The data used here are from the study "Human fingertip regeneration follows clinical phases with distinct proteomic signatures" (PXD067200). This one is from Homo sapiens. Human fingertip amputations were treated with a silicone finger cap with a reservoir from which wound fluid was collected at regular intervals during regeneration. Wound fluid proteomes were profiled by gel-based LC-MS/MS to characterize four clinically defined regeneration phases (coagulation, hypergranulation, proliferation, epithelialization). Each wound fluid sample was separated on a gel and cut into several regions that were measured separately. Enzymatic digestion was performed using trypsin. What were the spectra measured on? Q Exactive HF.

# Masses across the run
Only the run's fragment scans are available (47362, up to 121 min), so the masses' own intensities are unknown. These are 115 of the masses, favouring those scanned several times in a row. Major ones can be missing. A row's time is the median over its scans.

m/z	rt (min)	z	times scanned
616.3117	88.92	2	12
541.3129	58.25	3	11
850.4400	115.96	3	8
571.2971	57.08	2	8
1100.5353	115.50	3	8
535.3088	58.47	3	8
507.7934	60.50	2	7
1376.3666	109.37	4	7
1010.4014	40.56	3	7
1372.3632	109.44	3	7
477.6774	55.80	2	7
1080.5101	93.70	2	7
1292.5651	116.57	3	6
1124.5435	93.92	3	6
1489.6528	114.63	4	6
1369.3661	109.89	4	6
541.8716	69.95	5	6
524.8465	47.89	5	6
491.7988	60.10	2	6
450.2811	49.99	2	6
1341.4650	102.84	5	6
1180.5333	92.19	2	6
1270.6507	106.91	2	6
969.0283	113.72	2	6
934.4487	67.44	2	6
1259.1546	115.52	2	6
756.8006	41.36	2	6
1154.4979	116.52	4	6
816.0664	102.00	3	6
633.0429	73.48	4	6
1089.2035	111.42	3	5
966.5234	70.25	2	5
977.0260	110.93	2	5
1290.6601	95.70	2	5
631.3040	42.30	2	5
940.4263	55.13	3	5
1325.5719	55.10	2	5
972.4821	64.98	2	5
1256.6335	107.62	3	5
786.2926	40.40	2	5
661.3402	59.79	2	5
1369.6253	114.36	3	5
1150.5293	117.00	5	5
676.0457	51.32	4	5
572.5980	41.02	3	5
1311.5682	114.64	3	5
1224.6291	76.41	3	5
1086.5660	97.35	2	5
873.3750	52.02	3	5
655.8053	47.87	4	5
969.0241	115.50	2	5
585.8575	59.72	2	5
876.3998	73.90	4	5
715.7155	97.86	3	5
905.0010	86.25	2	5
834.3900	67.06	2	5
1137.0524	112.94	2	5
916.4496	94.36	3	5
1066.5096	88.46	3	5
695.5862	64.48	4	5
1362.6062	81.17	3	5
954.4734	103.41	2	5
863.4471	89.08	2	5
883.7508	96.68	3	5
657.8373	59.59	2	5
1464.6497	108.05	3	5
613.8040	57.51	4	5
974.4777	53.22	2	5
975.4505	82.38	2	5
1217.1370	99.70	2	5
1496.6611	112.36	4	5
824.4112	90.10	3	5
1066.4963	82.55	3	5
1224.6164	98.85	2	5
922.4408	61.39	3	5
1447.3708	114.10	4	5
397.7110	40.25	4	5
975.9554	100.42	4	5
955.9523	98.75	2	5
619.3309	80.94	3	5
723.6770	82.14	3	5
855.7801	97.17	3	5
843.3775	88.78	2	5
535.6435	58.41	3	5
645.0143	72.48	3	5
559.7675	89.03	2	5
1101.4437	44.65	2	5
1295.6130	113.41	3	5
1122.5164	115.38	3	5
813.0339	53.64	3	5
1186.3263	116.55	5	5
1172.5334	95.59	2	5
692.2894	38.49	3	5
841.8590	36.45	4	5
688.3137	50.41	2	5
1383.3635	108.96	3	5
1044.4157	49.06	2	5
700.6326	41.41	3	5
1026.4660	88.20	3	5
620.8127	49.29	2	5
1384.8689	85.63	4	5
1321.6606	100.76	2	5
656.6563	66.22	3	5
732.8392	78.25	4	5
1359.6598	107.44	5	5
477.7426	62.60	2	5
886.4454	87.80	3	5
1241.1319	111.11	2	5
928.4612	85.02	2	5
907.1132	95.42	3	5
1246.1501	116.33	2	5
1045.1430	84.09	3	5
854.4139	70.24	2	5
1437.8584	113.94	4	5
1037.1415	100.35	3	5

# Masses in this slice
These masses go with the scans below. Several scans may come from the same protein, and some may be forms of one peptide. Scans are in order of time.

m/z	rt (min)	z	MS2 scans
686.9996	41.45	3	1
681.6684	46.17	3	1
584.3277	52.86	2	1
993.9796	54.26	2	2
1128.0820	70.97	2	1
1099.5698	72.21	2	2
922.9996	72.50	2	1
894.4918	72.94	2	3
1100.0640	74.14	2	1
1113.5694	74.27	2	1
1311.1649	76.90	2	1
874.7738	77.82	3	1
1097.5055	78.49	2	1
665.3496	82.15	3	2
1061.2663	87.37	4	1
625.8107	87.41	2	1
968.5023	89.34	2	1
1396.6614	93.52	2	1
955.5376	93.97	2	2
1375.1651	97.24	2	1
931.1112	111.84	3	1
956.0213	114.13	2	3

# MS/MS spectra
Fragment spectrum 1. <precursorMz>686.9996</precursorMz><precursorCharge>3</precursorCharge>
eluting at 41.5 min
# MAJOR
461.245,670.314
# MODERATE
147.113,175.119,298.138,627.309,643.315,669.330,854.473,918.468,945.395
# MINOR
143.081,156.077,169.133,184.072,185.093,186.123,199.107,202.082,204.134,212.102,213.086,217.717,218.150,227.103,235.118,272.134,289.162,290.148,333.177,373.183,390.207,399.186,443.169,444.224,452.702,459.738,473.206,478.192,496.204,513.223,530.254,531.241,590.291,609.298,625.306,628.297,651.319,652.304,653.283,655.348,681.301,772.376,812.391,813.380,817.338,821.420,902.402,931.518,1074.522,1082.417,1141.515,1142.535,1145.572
Peak annotations:
147.113,y1
184.072,b2-H2O
202.082,b2
459.738,y8 2+
473.206,b8 2+
513.223,b9-NH3 2+
817.338,b7
821.420,y7
854.473,y8-CH4SO
918.468,y8
945.395,b8
1141.515,b10
What it could be:
#1 (+57.02)-SGQSEDRQPVPGQQM(+15.99)TLK (prob. 0.35)
#2 another sequence or form (prob. 0.65)

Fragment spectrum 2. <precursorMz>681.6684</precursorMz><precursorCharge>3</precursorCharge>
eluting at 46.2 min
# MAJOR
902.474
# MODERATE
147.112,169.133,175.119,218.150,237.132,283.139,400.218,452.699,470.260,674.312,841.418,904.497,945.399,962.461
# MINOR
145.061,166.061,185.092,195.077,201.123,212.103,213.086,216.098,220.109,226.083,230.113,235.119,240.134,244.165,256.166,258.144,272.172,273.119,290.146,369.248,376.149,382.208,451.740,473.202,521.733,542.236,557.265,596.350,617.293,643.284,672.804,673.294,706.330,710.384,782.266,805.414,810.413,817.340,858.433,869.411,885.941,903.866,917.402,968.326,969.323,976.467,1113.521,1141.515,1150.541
Peak annotations:
145.061,b2
147.112,y1
273.119,b3
283.139,internal-PGQ
382.208,internal-VPGQ
451.740,y8 2+
473.202,b8 2+
521.733,b9 2+
542.236,internal-PGQQM
643.284,internal-PGQQMT
805.414,y7
817.340,b7
885.941,y15 2+
902.474,y8
917.402,a8
945.399,b8
1113.521,a10
1141.515,b10
What it could be:
#1 SGQSED(+57.02)RQPVPGQQMTLK (prob. 0.20)
#2 SGQSE(+57.02)DRQPVPGQQMTLK (prob. 0.20)
#3 another sequence or form (prob. 0.60)

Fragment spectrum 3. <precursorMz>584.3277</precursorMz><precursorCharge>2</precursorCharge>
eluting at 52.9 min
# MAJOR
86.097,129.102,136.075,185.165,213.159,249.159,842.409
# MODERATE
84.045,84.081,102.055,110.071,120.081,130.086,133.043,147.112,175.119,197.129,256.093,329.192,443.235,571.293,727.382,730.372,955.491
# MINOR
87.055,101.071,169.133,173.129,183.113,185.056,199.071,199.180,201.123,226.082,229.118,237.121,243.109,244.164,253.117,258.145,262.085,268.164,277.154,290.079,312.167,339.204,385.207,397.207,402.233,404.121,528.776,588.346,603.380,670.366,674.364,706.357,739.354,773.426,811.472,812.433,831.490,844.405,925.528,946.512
Peak annotations: -
What it could be: not identified

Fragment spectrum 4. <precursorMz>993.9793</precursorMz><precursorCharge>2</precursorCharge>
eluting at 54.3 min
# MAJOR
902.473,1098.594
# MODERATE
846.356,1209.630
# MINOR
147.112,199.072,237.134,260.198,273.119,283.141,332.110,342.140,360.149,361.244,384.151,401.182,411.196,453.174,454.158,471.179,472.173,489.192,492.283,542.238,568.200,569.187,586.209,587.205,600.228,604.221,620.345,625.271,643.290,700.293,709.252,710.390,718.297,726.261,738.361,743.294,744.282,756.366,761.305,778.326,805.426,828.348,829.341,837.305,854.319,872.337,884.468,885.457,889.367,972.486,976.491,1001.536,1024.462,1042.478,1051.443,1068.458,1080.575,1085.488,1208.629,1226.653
Peak annotations:
147.112,y1
260.198,y2
273.119,b3
283.141,internal-PGQ
332.110,internal-SED
342.140,b4-H2O
360.149,b4
361.244,y3
411.196,internal-PGQQ
471.179,b5-H2O
489.192,b5
492.283,y4
542.238,internal-PGQQM
586.209,b6-H2O
604.221,b6
620.345,y5
643.290,internal-PGQQMT
743.294,b7-H2O
744.282,b7-NH3
761.305,b7
805.426,y7
872.337,b8-NH3
884.468,y8-H2O
889.367,b8
902.473,y8
1001.536,y9
1068.458,b10-NH3
1080.575,y10-H2O
1085.488,b10
1098.594,y10
1209.630,y11-NH3
1226.653,y11
What it could be:
#1 SGQSEDR(+0.98)QPVPGQQMTLK (prob. 0.90)

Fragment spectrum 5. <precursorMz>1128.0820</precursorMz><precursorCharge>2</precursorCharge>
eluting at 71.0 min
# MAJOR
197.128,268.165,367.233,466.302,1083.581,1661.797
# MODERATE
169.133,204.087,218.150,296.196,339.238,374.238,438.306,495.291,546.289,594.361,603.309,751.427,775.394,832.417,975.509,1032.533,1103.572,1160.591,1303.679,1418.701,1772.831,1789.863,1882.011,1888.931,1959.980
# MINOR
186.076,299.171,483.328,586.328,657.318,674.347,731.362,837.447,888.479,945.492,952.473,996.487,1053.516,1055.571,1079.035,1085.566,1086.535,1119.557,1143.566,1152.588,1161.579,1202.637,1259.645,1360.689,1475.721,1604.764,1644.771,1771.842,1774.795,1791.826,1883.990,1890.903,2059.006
Peak annotations:
169.133,a2
197.128,b2
218.150,y2
268.165,internal-PVA
296.196,b3
299.171,internal-AVQ
339.238,a4
367.233,b4
374.238,y4
438.306,a5
466.302,b5
495.291,internal-PVAVQ
546.289,y6
594.361,b6
657.318,y7-NH3
674.347,y7
775.394,y8
837.447,b8
888.479,y9
952.473,b9
975.509,y10
1053.516,b10
1085.566,y11-H2O
1086.535,y11-NH3
1103.572,y11
1119.557,precursor-NH3 2+
1152.588,b11
1202.637,y12
1303.679,y13
1418.701,y14
1604.764,y15
1644.771,y16-NH3
1661.797,y16
1771.842,y17-H2O
1772.831,y17-NH3
1789.863,y17
1888.931,y18
What it could be:
#1 VPVAVQGE(+57.02)DTVQSLTQGDGVAK (prob. 0.70)
#2 another sequence or form (prob. 0.30)

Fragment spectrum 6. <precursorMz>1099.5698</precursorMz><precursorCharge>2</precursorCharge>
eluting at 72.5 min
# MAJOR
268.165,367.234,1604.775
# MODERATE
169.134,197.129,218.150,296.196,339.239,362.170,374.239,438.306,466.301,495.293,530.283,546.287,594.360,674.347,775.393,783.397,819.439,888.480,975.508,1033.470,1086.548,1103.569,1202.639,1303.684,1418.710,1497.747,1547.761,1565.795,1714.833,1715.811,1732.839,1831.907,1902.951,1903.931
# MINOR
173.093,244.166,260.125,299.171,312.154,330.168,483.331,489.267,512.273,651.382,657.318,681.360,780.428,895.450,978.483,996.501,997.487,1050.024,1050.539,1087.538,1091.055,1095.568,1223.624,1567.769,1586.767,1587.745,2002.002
Peak annotations:
169.134,a2
197.129,b2
218.150,y2
268.165,internal-PVA
296.196,b3
299.171,internal-AVQ
339.239,a4
367.234,b4
374.239,y4
438.306,a5
466.301,b5
489.267,y5
495.293,internal-PVAVQ
546.287,y6
594.360,b6
651.382,b7
657.318,y7-NH3
674.347,y7
775.393,y8
780.428,b8
888.480,y9
895.450,b9
975.508,y10
978.483,b10-H2O
996.501,b10
1050.024,y21 2+
1086.548,y11-NH3
1091.055,precursor-NH3 2+
1095.568,b11
1103.569,y11
1202.639,y12
1223.624,b12
1303.684,y13
1418.710,y14
1547.761,y15
1586.767,y16-H2O
1587.745,y16-NH3
1604.775,y16
1714.833,y17-H2O
1715.811,y17-NH3
1732.839,y17
1831.907,y18
1902.951,y19
2002.002,y20
What it could be:
#1 VPVAVQGEDTVQSLTQGDGVAK (prob. 0.99)

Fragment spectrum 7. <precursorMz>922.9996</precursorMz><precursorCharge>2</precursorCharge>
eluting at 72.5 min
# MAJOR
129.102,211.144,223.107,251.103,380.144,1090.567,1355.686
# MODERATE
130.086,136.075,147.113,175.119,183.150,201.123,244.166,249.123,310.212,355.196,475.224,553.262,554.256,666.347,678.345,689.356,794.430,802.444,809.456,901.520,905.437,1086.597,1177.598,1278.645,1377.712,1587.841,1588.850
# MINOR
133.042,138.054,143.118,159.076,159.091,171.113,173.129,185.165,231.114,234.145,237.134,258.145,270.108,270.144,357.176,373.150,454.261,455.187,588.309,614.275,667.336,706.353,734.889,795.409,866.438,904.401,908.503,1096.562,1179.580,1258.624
Peak annotations:
129.102,y1-H2O
130.086,y1-NH3
136.075,Imm-Y
147.113,y1
258.145,b3
310.212,internal-PIV
355.196,b4
689.356,y11 2+
794.430,y13 2+
1090.567,y8
1177.598,y9
1278.645,y10
1377.712,y11
1587.841,y13
1588.850,y13 M+1
What it could be:
#1 SGIPIVTSPYQIH(+57.02)FTK (prob. 0.35)
#2 another sequence or form (prob. 0.65)

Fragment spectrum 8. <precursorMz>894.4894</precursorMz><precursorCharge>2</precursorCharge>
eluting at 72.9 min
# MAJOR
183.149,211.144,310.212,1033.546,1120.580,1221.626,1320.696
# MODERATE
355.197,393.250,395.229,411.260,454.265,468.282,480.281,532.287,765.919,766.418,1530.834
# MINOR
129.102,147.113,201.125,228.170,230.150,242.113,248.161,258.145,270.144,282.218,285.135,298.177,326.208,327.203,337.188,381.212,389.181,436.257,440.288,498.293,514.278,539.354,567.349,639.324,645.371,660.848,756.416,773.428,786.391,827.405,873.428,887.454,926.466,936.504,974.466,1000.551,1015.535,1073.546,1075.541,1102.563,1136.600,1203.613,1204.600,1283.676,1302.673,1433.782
Peak annotations:
129.102,y1-H2O
147.113,y1
183.149,internal-IP-CO
201.125,internal-VT
211.144,internal-IP
230.150,a3
248.161,y2
258.145,b3
285.135,internal-HF
310.212,internal-PIV
327.203,a4
337.188,b4-H2O
355.197,b4
389.181,internal-PYQ
395.229,y3
411.260,internal-PIVT
440.288,a5
468.282,b5
498.293,internal-PIVTS
514.278,y4-H2O
532.287,y4
539.354,a6
567.349,b6
639.324,internal-PYQIH
645.371,y5
660.848,y11 2+
765.919,y13 2+
766.418,y13 2+ M+1
773.428,y6
786.391,internal-PYQIHF
1015.535,b10
1033.546,y8
1102.563,y9-H2O
1120.580,y9
1203.613,y10-H2O
1204.600,y10-NH3
1221.626,y10
1302.673,y11-H2O
1320.696,y11
1433.782,y12
1530.834,y13
What it could be:
#1 SGIPIVTSPYQIHFTK (prob. 0.99)

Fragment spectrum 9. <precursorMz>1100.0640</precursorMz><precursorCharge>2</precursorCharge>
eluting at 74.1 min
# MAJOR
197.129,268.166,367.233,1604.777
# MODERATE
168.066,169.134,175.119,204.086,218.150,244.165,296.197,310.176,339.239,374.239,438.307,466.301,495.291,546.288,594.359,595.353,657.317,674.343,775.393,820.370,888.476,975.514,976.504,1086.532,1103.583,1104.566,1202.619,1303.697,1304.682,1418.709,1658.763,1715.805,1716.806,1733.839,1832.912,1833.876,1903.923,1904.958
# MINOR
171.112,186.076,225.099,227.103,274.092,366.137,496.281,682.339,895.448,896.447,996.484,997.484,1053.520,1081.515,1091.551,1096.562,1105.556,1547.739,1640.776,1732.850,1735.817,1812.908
Compared with scan 6, this peptide measures about 0.99 Da heavier. Shared peaks include scan 6's y9, y10, y11, y12, y13, y14, y15 and y16. Shifted by that mass: scan 6's b6 to 595.353, b9 to 896.447, b10 to 997.484, b11 to 1096.562, y17 to 1733.839.
Peak annotations:
169.134,a2
171.112,internal-VA
197.129,b2
218.150,y2
268.166,internal-PVA
296.197,b3
339.239,a4
367.233,b4
374.239,y4
438.307,a5
466.301,b5
546.288,y6
595.353,b6
657.317,y7-NH3
674.343,y7
775.393,y8
888.476,y9
896.447,b9
975.514,y10
997.484,b10
1086.532,y11-NH3
1091.551,precursor-NH3 2+
1096.562,b11
1103.583,y11
1202.619,y12
1303.697,y13
1418.709,y14
1547.739,y15
1604.777,y16
1715.805,y17-H2O
1716.806,y17-NH3
1733.839,y17
1832.912,y18
1903.923,y19
What it could be:
#1 VPVAVQ(+0.98)GEDTVQSLTQGDGVAK (prob. 0.95)

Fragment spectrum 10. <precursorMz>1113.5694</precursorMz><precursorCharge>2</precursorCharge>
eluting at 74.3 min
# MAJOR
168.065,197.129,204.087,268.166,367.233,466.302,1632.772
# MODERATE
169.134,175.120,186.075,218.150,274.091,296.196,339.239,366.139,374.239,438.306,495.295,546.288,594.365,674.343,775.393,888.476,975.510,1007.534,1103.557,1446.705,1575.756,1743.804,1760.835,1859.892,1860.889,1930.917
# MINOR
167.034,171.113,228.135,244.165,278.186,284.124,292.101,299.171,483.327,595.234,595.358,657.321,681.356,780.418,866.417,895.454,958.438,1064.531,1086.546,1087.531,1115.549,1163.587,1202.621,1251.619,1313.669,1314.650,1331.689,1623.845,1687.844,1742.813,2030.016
Against scan 6, the neutral mass is about 28.00 Da heavier. The peaks in common include that scan's y4, y6, y7, y8, y9, y10, y11 and y12. Shifted by that mass: scan 6's b12 to 1251.619, y13 to 1331.689, y14 to 1446.705, y15 to 1575.756, y16 to 1632.772.
Peak annotations:
169.134,a2
171.113,internal-VA
197.129,b2
218.150,y2
228.135,internal-VQ
268.166,internal-PVA
278.186,b3-H2O
296.196,b3
299.171,internal-AVQ
339.239,a4
367.233,b4
374.239,y4
438.306,a5
466.302,b5
495.295,internal-PVAVQ
546.288,y6
594.365,b6
657.321,y7-NH3
674.343,y7
775.393,y8
780.418,b8
888.476,y9
895.454,b9
975.510,y10
1086.546,y11-NH3
1103.557,y11
1202.621,y12
1251.619,b12
1313.669,y13-H2O
1314.650,y13-NH3
1331.689,y13
1446.705,y14
1575.756,y15
1632.772,y16
1742.813,y17-H2O
1743.804,y17-NH3
1760.835,y17
1859.892,y18
1860.889,y18 M+1
1930.917,y19
2030.016,y20
What it could be:
#1 VPVAVQGEDT(+27.99)VQSLTQGDGVAK (prob. 0.90)

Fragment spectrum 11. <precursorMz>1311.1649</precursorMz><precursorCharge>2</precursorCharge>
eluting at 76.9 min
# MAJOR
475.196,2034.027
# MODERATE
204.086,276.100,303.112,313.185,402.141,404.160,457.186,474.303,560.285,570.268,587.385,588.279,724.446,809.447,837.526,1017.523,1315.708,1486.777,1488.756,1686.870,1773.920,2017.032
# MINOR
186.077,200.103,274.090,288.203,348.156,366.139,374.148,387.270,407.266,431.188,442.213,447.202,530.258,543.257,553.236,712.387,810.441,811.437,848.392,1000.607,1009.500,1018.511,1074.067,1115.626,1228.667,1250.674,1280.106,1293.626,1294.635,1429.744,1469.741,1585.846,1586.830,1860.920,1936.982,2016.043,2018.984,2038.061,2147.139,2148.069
Peak annotations:
200.103,internal-QA
276.100,b2
288.203,y2
313.185,internal-QAL
348.156,internal-PYS
387.270,y3
404.160,b3
447.202,a4
457.186,b4-H2O
474.303,y4
475.196,b4
560.285,a5
570.268,b5-H2O
587.385,y5
588.279,b5
724.446,y6
837.526,y7
848.392,b7
1000.607,y8
1017.523,y18 2+
1074.067,y19 2+
1228.667,y10
1315.708,y11
1429.744,y12
1469.741,y13-NH3
1486.777,y13
1585.846,y14
1686.870,y15
1773.920,y16
1936.982,y17
2016.043,y18-H2O
2017.032,y18-NH3
2034.027,y18
2147.139,y19
What it could be:
#1 (+43.01)-TMQALPYSTVGNSNNYLHLSVLR (prob. 0.80)
#2 another sequence or form (prob. 0.20)

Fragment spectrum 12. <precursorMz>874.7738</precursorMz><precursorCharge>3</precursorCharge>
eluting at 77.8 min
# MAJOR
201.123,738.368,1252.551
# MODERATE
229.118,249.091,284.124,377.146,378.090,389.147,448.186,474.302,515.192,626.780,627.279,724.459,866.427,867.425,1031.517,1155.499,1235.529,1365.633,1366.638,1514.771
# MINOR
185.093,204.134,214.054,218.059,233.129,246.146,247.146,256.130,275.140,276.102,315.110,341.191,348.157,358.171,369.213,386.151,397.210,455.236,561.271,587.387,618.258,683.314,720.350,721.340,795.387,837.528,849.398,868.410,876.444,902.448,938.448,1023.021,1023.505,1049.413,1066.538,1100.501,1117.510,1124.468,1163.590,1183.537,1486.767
Peak annotations:
185.093,b2-CH4SO
249.091,b2
377.146,b3
448.186,b4
474.302,y4
561.271,b5
587.387,y5
837.528,y7
1023.021,y18-NH3 2+
1031.517,y18 2+
1514.771,y13
What it could be:
#1 TM(+15.99)QALPYSTVGNS(+27.99)NNYLHLSVLR (prob. 0.25)
#2 TM(+15.99)QALPYS(+27.99)TVGNSNNYLHLSVLR (prob. 0.05)
#3 another sequence or form (prob. 0.70)

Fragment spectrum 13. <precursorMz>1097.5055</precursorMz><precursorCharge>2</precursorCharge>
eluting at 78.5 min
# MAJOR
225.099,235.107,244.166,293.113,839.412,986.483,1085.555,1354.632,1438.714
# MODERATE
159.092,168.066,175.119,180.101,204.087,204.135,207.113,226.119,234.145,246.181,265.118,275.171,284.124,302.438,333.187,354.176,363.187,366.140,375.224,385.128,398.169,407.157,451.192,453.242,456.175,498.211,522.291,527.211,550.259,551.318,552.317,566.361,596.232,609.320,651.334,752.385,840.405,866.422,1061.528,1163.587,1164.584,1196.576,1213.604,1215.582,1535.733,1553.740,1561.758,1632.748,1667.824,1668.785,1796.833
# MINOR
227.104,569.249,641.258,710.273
Peak annotations:
207.113,a2
226.119,internal-PQ
235.107,b2
246.181,y2
265.118,internal-YE-CO
293.113,internal-YE
354.176,internal-PQQ
375.224,y3
398.169,b3
407.157,internal-YEN
453.242,internal-PQQV
456.175,internal-YYE
522.291,y4
527.211,b4
641.258,b5
651.334,y5
752.385,y6
839.412,y7
986.483,y8
1085.555,y9
1196.576,y10-NH3
1213.604,y10
1438.714,y12
1535.733,y13-H2O
1553.740,y13
1796.833,y15
What it could be:
#1 AYYENS(+27.99)PQQVFSTEFEVK (prob. 0.90)

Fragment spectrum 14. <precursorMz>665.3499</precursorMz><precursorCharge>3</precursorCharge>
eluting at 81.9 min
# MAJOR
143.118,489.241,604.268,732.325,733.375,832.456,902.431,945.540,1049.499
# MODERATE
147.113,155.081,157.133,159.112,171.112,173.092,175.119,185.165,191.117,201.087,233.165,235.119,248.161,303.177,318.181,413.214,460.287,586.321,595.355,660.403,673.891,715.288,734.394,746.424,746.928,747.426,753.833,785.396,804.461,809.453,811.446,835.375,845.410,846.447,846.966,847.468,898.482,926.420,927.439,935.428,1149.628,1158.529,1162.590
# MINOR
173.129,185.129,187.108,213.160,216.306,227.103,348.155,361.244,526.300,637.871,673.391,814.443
Peak annotations:
143.118,internal-GI-CO
155.081,internal-TA-H2O
171.112,internal-GI
173.092,internal-TA
175.119,y1
185.165,internal-VI-CO
213.160,internal-VI
303.177,y2
318.181,internal-AFV
489.241,y4
586.321,b6
604.268,y5
732.325,y6
804.461,a8
814.443,b8-H2O
832.456,b8
845.410,y7
902.431,y8
945.540,b9
1049.499,y9
1149.628,b11
1162.590,y10
What it could be:
#1 KVEGTAFVIFGIQDGEQR (prob. 0.99)

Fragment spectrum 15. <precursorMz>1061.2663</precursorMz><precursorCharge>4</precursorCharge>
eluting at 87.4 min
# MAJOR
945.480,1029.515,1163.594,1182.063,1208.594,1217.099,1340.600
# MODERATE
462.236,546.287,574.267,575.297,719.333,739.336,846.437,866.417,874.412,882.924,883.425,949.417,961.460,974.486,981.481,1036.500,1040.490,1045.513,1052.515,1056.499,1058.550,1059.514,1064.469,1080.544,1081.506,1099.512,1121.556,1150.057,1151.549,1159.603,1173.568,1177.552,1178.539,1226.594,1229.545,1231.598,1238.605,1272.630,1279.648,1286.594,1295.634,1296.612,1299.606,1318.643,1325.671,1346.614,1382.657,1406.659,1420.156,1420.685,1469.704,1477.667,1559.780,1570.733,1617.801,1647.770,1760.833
Peak annotations:
462.236,y3
719.333,y5
739.336,y11 2+
949.417,y7
1029.515,y17 2+
1064.469,y8
1173.568,y20-NH3 2+
1177.552,y9
1182.063,y20 2+
1238.605,y21 2+
1295.634,y22-NH3 2+
1340.600,y10
1477.667,y11
1617.801,b15-H2O
1647.770,y13
1760.833,y14
What it could be:
#1 LKHLIVTPSGC(+57.02)GEQN(+0.98)MIGM(+15.99)TPTVIAVHYLDETEQWEK (prob. 0.45)
#2 LKHLIVTPSGC(+57.02)GEQNMIGM(+15.99)TPTVIAVHYLDETEQWEK with an M+1 precursor (prob. 0.20)
#3 LKHLIVTPSGC(+57.02)GEQ(+0.98)NMIGM(+15.99)TPTVIAVHYLDETEQWEK (prob. 0.15)
#4 another sequence or form (prob. 0.20)

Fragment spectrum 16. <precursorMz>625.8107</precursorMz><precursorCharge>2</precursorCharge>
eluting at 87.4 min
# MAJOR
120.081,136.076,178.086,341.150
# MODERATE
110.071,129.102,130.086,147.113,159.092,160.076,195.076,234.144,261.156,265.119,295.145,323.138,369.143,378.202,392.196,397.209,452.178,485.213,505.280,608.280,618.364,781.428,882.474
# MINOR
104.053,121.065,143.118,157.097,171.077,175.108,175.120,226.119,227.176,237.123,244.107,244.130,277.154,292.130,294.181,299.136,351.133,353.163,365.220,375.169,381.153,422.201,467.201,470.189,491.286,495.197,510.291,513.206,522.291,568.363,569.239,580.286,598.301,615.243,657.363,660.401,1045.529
Peak annotations:
104.053,Imm-M
129.102,y1-H2O
130.086,y1-NH3
136.076,Imm-Y
147.113,y1
178.086,a1
227.176,internal-LI
237.123,internal-YT-CO
244.130,y2-NH3
261.156,y2
265.119,internal-YT
277.154,internal-YL
341.150,a2
351.133,b2-H2O
369.143,b2
375.169,y3-NH3
378.202,internal-TYL
392.196,y3
452.178,b3-H2O
470.189,b3
491.286,internal-TYLI
505.280,y4
615.243,b4-H2O
618.364,y5
781.428,y6
882.474,y7
1045.529,y8
What it could be:
#1 (+42.01)-YYTYLIMNK (prob. 0.85)
#2 another sequence or form (prob. 0.15)

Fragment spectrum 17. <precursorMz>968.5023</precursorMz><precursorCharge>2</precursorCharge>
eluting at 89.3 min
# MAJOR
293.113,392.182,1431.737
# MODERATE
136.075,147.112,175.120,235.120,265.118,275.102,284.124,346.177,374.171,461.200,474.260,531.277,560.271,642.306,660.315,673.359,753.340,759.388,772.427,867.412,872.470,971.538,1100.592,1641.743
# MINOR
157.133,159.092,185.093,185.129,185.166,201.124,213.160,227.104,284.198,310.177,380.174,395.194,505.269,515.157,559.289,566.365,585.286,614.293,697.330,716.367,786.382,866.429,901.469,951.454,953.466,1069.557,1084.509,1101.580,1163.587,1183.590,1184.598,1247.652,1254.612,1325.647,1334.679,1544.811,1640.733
Peak annotations:
136.075,Imm-Y
147.112,y1
185.093,internal-PS
185.166,internal-VL-CO
213.160,internal-VL
227.104,internal-EP
265.118,a2
275.102,b2-H2O
293.113,b2
374.171,b3-H2O
392.182,b3
461.200,internal-PSFE
505.269,b4
531.277,y4
560.271,internal-PSFEV
642.306,y5-H2O
660.315,y5
673.359,internal-PSFEVI
716.367,y12 2+
759.388,y6
872.470,y7
971.538,y8
1100.592,y9
1247.652,y10
1334.679,y11
1431.737,y12
1544.811,y13
What it could be:
#1 EYVLPSFEVIVEPTE(+57.02)K (prob. 0.55)
#2 EYVLPSFEVIVE(+57.02)PTEK (prob. 0.20)
#3 another sequence or form (prob. 0.25)

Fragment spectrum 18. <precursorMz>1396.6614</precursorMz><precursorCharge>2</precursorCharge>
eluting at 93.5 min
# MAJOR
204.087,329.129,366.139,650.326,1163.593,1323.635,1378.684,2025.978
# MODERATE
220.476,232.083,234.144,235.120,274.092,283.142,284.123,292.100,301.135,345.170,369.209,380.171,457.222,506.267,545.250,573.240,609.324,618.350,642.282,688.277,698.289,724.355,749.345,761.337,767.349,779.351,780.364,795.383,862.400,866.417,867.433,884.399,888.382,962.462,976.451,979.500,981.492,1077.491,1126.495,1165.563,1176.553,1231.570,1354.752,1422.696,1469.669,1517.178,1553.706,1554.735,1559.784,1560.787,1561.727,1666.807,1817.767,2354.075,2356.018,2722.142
Peak annotations: -
What it could be: unknown

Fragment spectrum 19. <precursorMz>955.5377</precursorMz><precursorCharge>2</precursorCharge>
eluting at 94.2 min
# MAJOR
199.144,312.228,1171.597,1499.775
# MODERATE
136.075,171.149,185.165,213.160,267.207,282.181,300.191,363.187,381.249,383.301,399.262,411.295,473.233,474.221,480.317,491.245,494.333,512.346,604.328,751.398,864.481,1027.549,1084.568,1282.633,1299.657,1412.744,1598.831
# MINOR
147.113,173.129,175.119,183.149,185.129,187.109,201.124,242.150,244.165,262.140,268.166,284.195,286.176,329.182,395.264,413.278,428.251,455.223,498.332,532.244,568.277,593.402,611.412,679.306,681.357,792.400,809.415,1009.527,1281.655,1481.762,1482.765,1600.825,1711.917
Peak annotations:
136.075,Imm-Y
147.113,y1
171.149,a2
173.129,internal-SL-CO
185.165,internal-VL-CO
187.109,internal-VS
199.144,b2
201.124,internal-SL
213.160,internal-VL
242.150,internal-LQ
262.140,y2
282.181,internal-LVS-H2O
300.191,internal-LVS
312.228,b3
329.182,internal-SLQ
363.187,y3
383.301,a4
399.262,internal-VLVS
411.295,b4
413.278,internal-LVSL
428.251,internal-VSLQ
473.233,y4-H2O
474.221,y4-NH3
480.317,b5-H2O
491.245,y4
498.332,b5
593.402,b6-H2O
604.328,y5
611.412,b6
751.398,y6
864.481,y7
1009.527,y8-H2O
1027.549,y8
1084.568,y9
1171.597,y10
1281.655,y11-H2O
1282.633,y11-NH3
1299.657,y11
1412.744,y12
1481.762,y13-H2O
1482.765,y13-H2O M+1
1499.775,y13
1598.831,y14
1711.917,y15
What it could be:
#1 VVLVSLQSGYLFIQTDK (prob. 0.99)

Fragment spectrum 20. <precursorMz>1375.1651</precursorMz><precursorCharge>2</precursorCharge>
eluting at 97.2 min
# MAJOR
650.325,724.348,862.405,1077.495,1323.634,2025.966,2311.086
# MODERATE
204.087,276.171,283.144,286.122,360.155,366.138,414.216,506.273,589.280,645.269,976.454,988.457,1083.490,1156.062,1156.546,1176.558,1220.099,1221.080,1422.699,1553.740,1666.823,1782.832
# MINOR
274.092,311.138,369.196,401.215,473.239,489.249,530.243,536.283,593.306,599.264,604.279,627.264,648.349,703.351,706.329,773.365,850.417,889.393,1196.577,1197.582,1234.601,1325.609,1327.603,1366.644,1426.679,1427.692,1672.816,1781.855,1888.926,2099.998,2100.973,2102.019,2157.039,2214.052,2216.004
Peak annotations:
276.171,internal-FK
283.144,a2
286.122,internal-PGM
311.138,b2
360.155,internal-PFD
414.216,internal-KPGM
473.239,internal-PFDL
489.249,y4-NH3
506.273,y4
530.243,internal-PGMPF
536.283,b4
593.306,b5
604.279,internal-PFDLM
645.269,internal-PGMPFD
650.325,y6
703.351,y13-NH3 2+
706.329,b6-H2O
724.348,b6
862.405,y8
976.454,y9
1077.495,y10
1083.490,b9
1156.062,y21 2+
1176.558,y11
1196.577,b10
1197.582,b22-H2O 2+
1220.099,y22 2+
1323.634,y12
1327.603,b11
1366.644,precursor-NH3 2+
1422.699,y13
1426.679,b12
1427.692,b12 M+1
1553.740,y14
1666.823,y15
1672.816,b14
1781.855,y16
2025.966,y18
2099.998,b18
2157.039,b19
2214.052,y20
2311.086,y21
What it could be:
#1 YFKPGMPFDLMVFVTNPDGSPAYR (prob. 0.99)

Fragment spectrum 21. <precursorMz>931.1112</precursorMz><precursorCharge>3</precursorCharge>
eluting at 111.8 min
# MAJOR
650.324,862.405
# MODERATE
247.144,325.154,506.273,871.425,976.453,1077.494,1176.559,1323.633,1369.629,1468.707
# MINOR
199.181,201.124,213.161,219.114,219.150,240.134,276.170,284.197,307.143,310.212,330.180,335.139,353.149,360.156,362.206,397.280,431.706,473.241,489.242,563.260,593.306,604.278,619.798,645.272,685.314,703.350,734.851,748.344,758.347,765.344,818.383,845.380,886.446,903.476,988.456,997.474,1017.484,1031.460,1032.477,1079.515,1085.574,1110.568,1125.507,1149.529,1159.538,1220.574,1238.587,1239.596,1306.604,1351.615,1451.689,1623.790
Relative to scan 20, this peptide measures about 42.00 Da heavier. The peaks in common include that scan's y4, y6, y8, y9, y10, y11 and y12. Moved by the same mass: scan 20's b9 to 1125.507, b10 to 1238.587, b11 to 1369.629, b12 to 1468.707.
Peak annotations:
201.124,internal-VT
219.150,internal-VF-CO
247.144,internal-VF
276.170,internal-FK
325.154,a2
335.139,b2-H2O
353.149,b2
360.156,internal-PFD
431.706,y8 2+
473.241,internal-PFDL
489.242,y4-NH3
506.273,y4
563.260,b9 2+
593.306,y5
604.278,internal-PFDLM
619.798,b10 2+
645.272,internal-PGMPFD
650.324,y6
685.314,b11 2+
703.350,y13-NH3 2+
734.851,b12 2+
748.344,b6-H2O
765.344,y7
845.380,y8-NH3
862.405,y8
976.453,y9
1077.494,y10
1125.507,b9
1159.538,y11-NH3
1176.559,y11
1220.574,b10-H2O
1238.587,b10
1239.596,b10 M+1
1306.604,y12-NH3
1323.633,y12
1351.615,b11-H2O
1369.629,b11
1451.689,b12-NH3
1468.707,b12
What it could be:
#1 (+42.01)-YFKPGMPFDLMVFVTNPDGSPAYR (prob. 0.55)
#2 another sequence or form (prob. 0.45)

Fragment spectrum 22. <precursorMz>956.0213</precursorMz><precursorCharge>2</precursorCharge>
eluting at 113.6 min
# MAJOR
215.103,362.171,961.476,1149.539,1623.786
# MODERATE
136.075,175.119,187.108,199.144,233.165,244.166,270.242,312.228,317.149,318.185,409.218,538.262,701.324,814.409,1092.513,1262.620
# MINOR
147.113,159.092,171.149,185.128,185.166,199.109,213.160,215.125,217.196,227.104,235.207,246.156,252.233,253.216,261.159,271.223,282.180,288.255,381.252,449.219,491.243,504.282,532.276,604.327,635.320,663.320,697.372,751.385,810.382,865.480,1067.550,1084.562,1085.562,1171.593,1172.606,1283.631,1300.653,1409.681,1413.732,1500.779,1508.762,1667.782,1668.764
Relative to scan 19, the neutral mass is about 0.97 Da heavier. The peaks in common include scan 19's b2, b3, y1, y4, y5, y6, y9 and y10. Moved by the same mass: scan 19's y11 to 1300.653, y12 to 1413.732.
Peak annotations:
136.075,Imm-Y
147.113,y1
171.149,a2
199.144,b2
312.228,b3
491.243,y4
604.327,y5
751.385,y6
1067.550,y9-NH3
1084.562,y9
1085.562,y9 M+1
1171.593,y10
1283.631,y11-NH3
1300.653,y11
1413.732,y12
1500.779,y13
What it could be:
#1 VVLVSLQ(+0.98)SGYLFIQTDK (prob. 0.80)
#2 another sequence or form (prob. 0.20)

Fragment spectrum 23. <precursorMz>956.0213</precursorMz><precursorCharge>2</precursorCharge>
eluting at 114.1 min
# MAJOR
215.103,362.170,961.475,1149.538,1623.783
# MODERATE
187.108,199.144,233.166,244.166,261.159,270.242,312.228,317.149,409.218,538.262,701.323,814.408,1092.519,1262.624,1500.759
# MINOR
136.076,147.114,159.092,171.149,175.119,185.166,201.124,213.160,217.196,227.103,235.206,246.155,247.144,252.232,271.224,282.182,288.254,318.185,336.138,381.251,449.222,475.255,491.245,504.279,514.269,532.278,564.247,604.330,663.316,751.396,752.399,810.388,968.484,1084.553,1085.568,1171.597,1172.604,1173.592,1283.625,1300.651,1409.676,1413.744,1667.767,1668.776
Relative to scan 19, this peptide measures about 0.97 Da heavier. Shared peaks include that scan's b2, b3, y1, y4, y5, y6, y9 and y10. Moved by the same mass: scan 19's y11 to 1300.651, y13 to 1500.759.
Peak annotations:
136.076,Imm-Y
147.114,y1
171.149,a2
199.144,b2
312.228,b3
491.245,y4
514.269,y8 2+
604.330,y5
751.396,y6
1084.553,y9
1171.597,y10
1172.604,y10 M+1
1283.625,y11-NH3
1300.651,y11
1413.744,y12
1500.759,y13
What it could be:
#1 VVLVSLQ(+0.98)SGYLFIQTDK (prob. 0.90)

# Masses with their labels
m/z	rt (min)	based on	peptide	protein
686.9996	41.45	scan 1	(+57.02)-SGQSEDRQPVPGQQM(+15.99)TLK (only a guess)	C3, if the peptide is right
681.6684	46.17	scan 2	SGQSED(+57.02)RQPVPGQQMTLK (only a guess)	C3, if the peptide is right
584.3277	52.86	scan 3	unlabelled	-
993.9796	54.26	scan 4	SGQSEDR(+0.98)QPVPGQQMTLK	C3
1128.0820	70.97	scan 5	VPVAVQGE(+57.02)DTVQSLTQGDGVAK (uncertain)	C3, if the peptide is right
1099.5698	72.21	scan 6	VPVAVQGEDTVQSLTQGDGVAK	C3
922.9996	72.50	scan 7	SGIPIVTSPYQIH(+57.02)FTK (only a guess)	C3, if the peptide is right
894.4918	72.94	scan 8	SGIPIVTSPYQIHFTK	C3
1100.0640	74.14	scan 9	VPVAVQ(+0.98)GEDTVQSLTQGDGVAK	C3
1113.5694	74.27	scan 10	VPVAVQGEDT(+27.99)VQSLTQGDGVAK	C3
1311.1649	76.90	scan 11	(+43.01)-TMQALPYSTVGNSNNYLHLSVLR (uncertain)	C3, if the peptide is right
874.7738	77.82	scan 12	TM(+15.99)QALPYSTVGNS(+27.99)NNYLHLSVLR (only a guess)	C3, if the peptide is right
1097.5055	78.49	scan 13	AYYENS(+27.99)PQQVFSTEFEVK	C3
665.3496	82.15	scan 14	KVEGTAFVIFGIQDGEQR	C3
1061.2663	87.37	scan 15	LKHLIVTPSGC(+57.02)GEQN(+0.98)MIGM(+15.99)TPTVIAVHYLDETEQWEK (modification uncertain)	C3
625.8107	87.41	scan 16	(+42.01)-YYTYLIMNK	C3
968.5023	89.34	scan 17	EYVLPSFEVIVEPTE(+57.02)K (uncertain)	C3, if the peptide is right
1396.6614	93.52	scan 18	unlabelled	-
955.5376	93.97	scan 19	VVLVSLQSGYLFIQTDK	C3
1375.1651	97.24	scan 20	YFKPGMPFDLMVFVTNPDGSPAYR	C3
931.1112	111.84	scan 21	(+42.01)-YFKPGMPFDLMVFVTNPDGSPAYR (uncertain)	C3, if the peptide is right
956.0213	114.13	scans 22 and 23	VVLVSLQ(+0.98)SGYLFIQTDK	C3

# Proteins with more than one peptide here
- Scans 4, 6, 8, 9, 10, 13, 14, 15, 16, 19, 20 and 23: 9 peptides of Complement C3 (C3, P01024). These scans cover residues 120-136, 208-225, 264-281, 344-359, 363-408, 489-497, 567-584 and 1000-1036 of its 1663 residues. Scans 1, 2, 5, 7, 11, 12, 17, 21 and 22 may belong here too.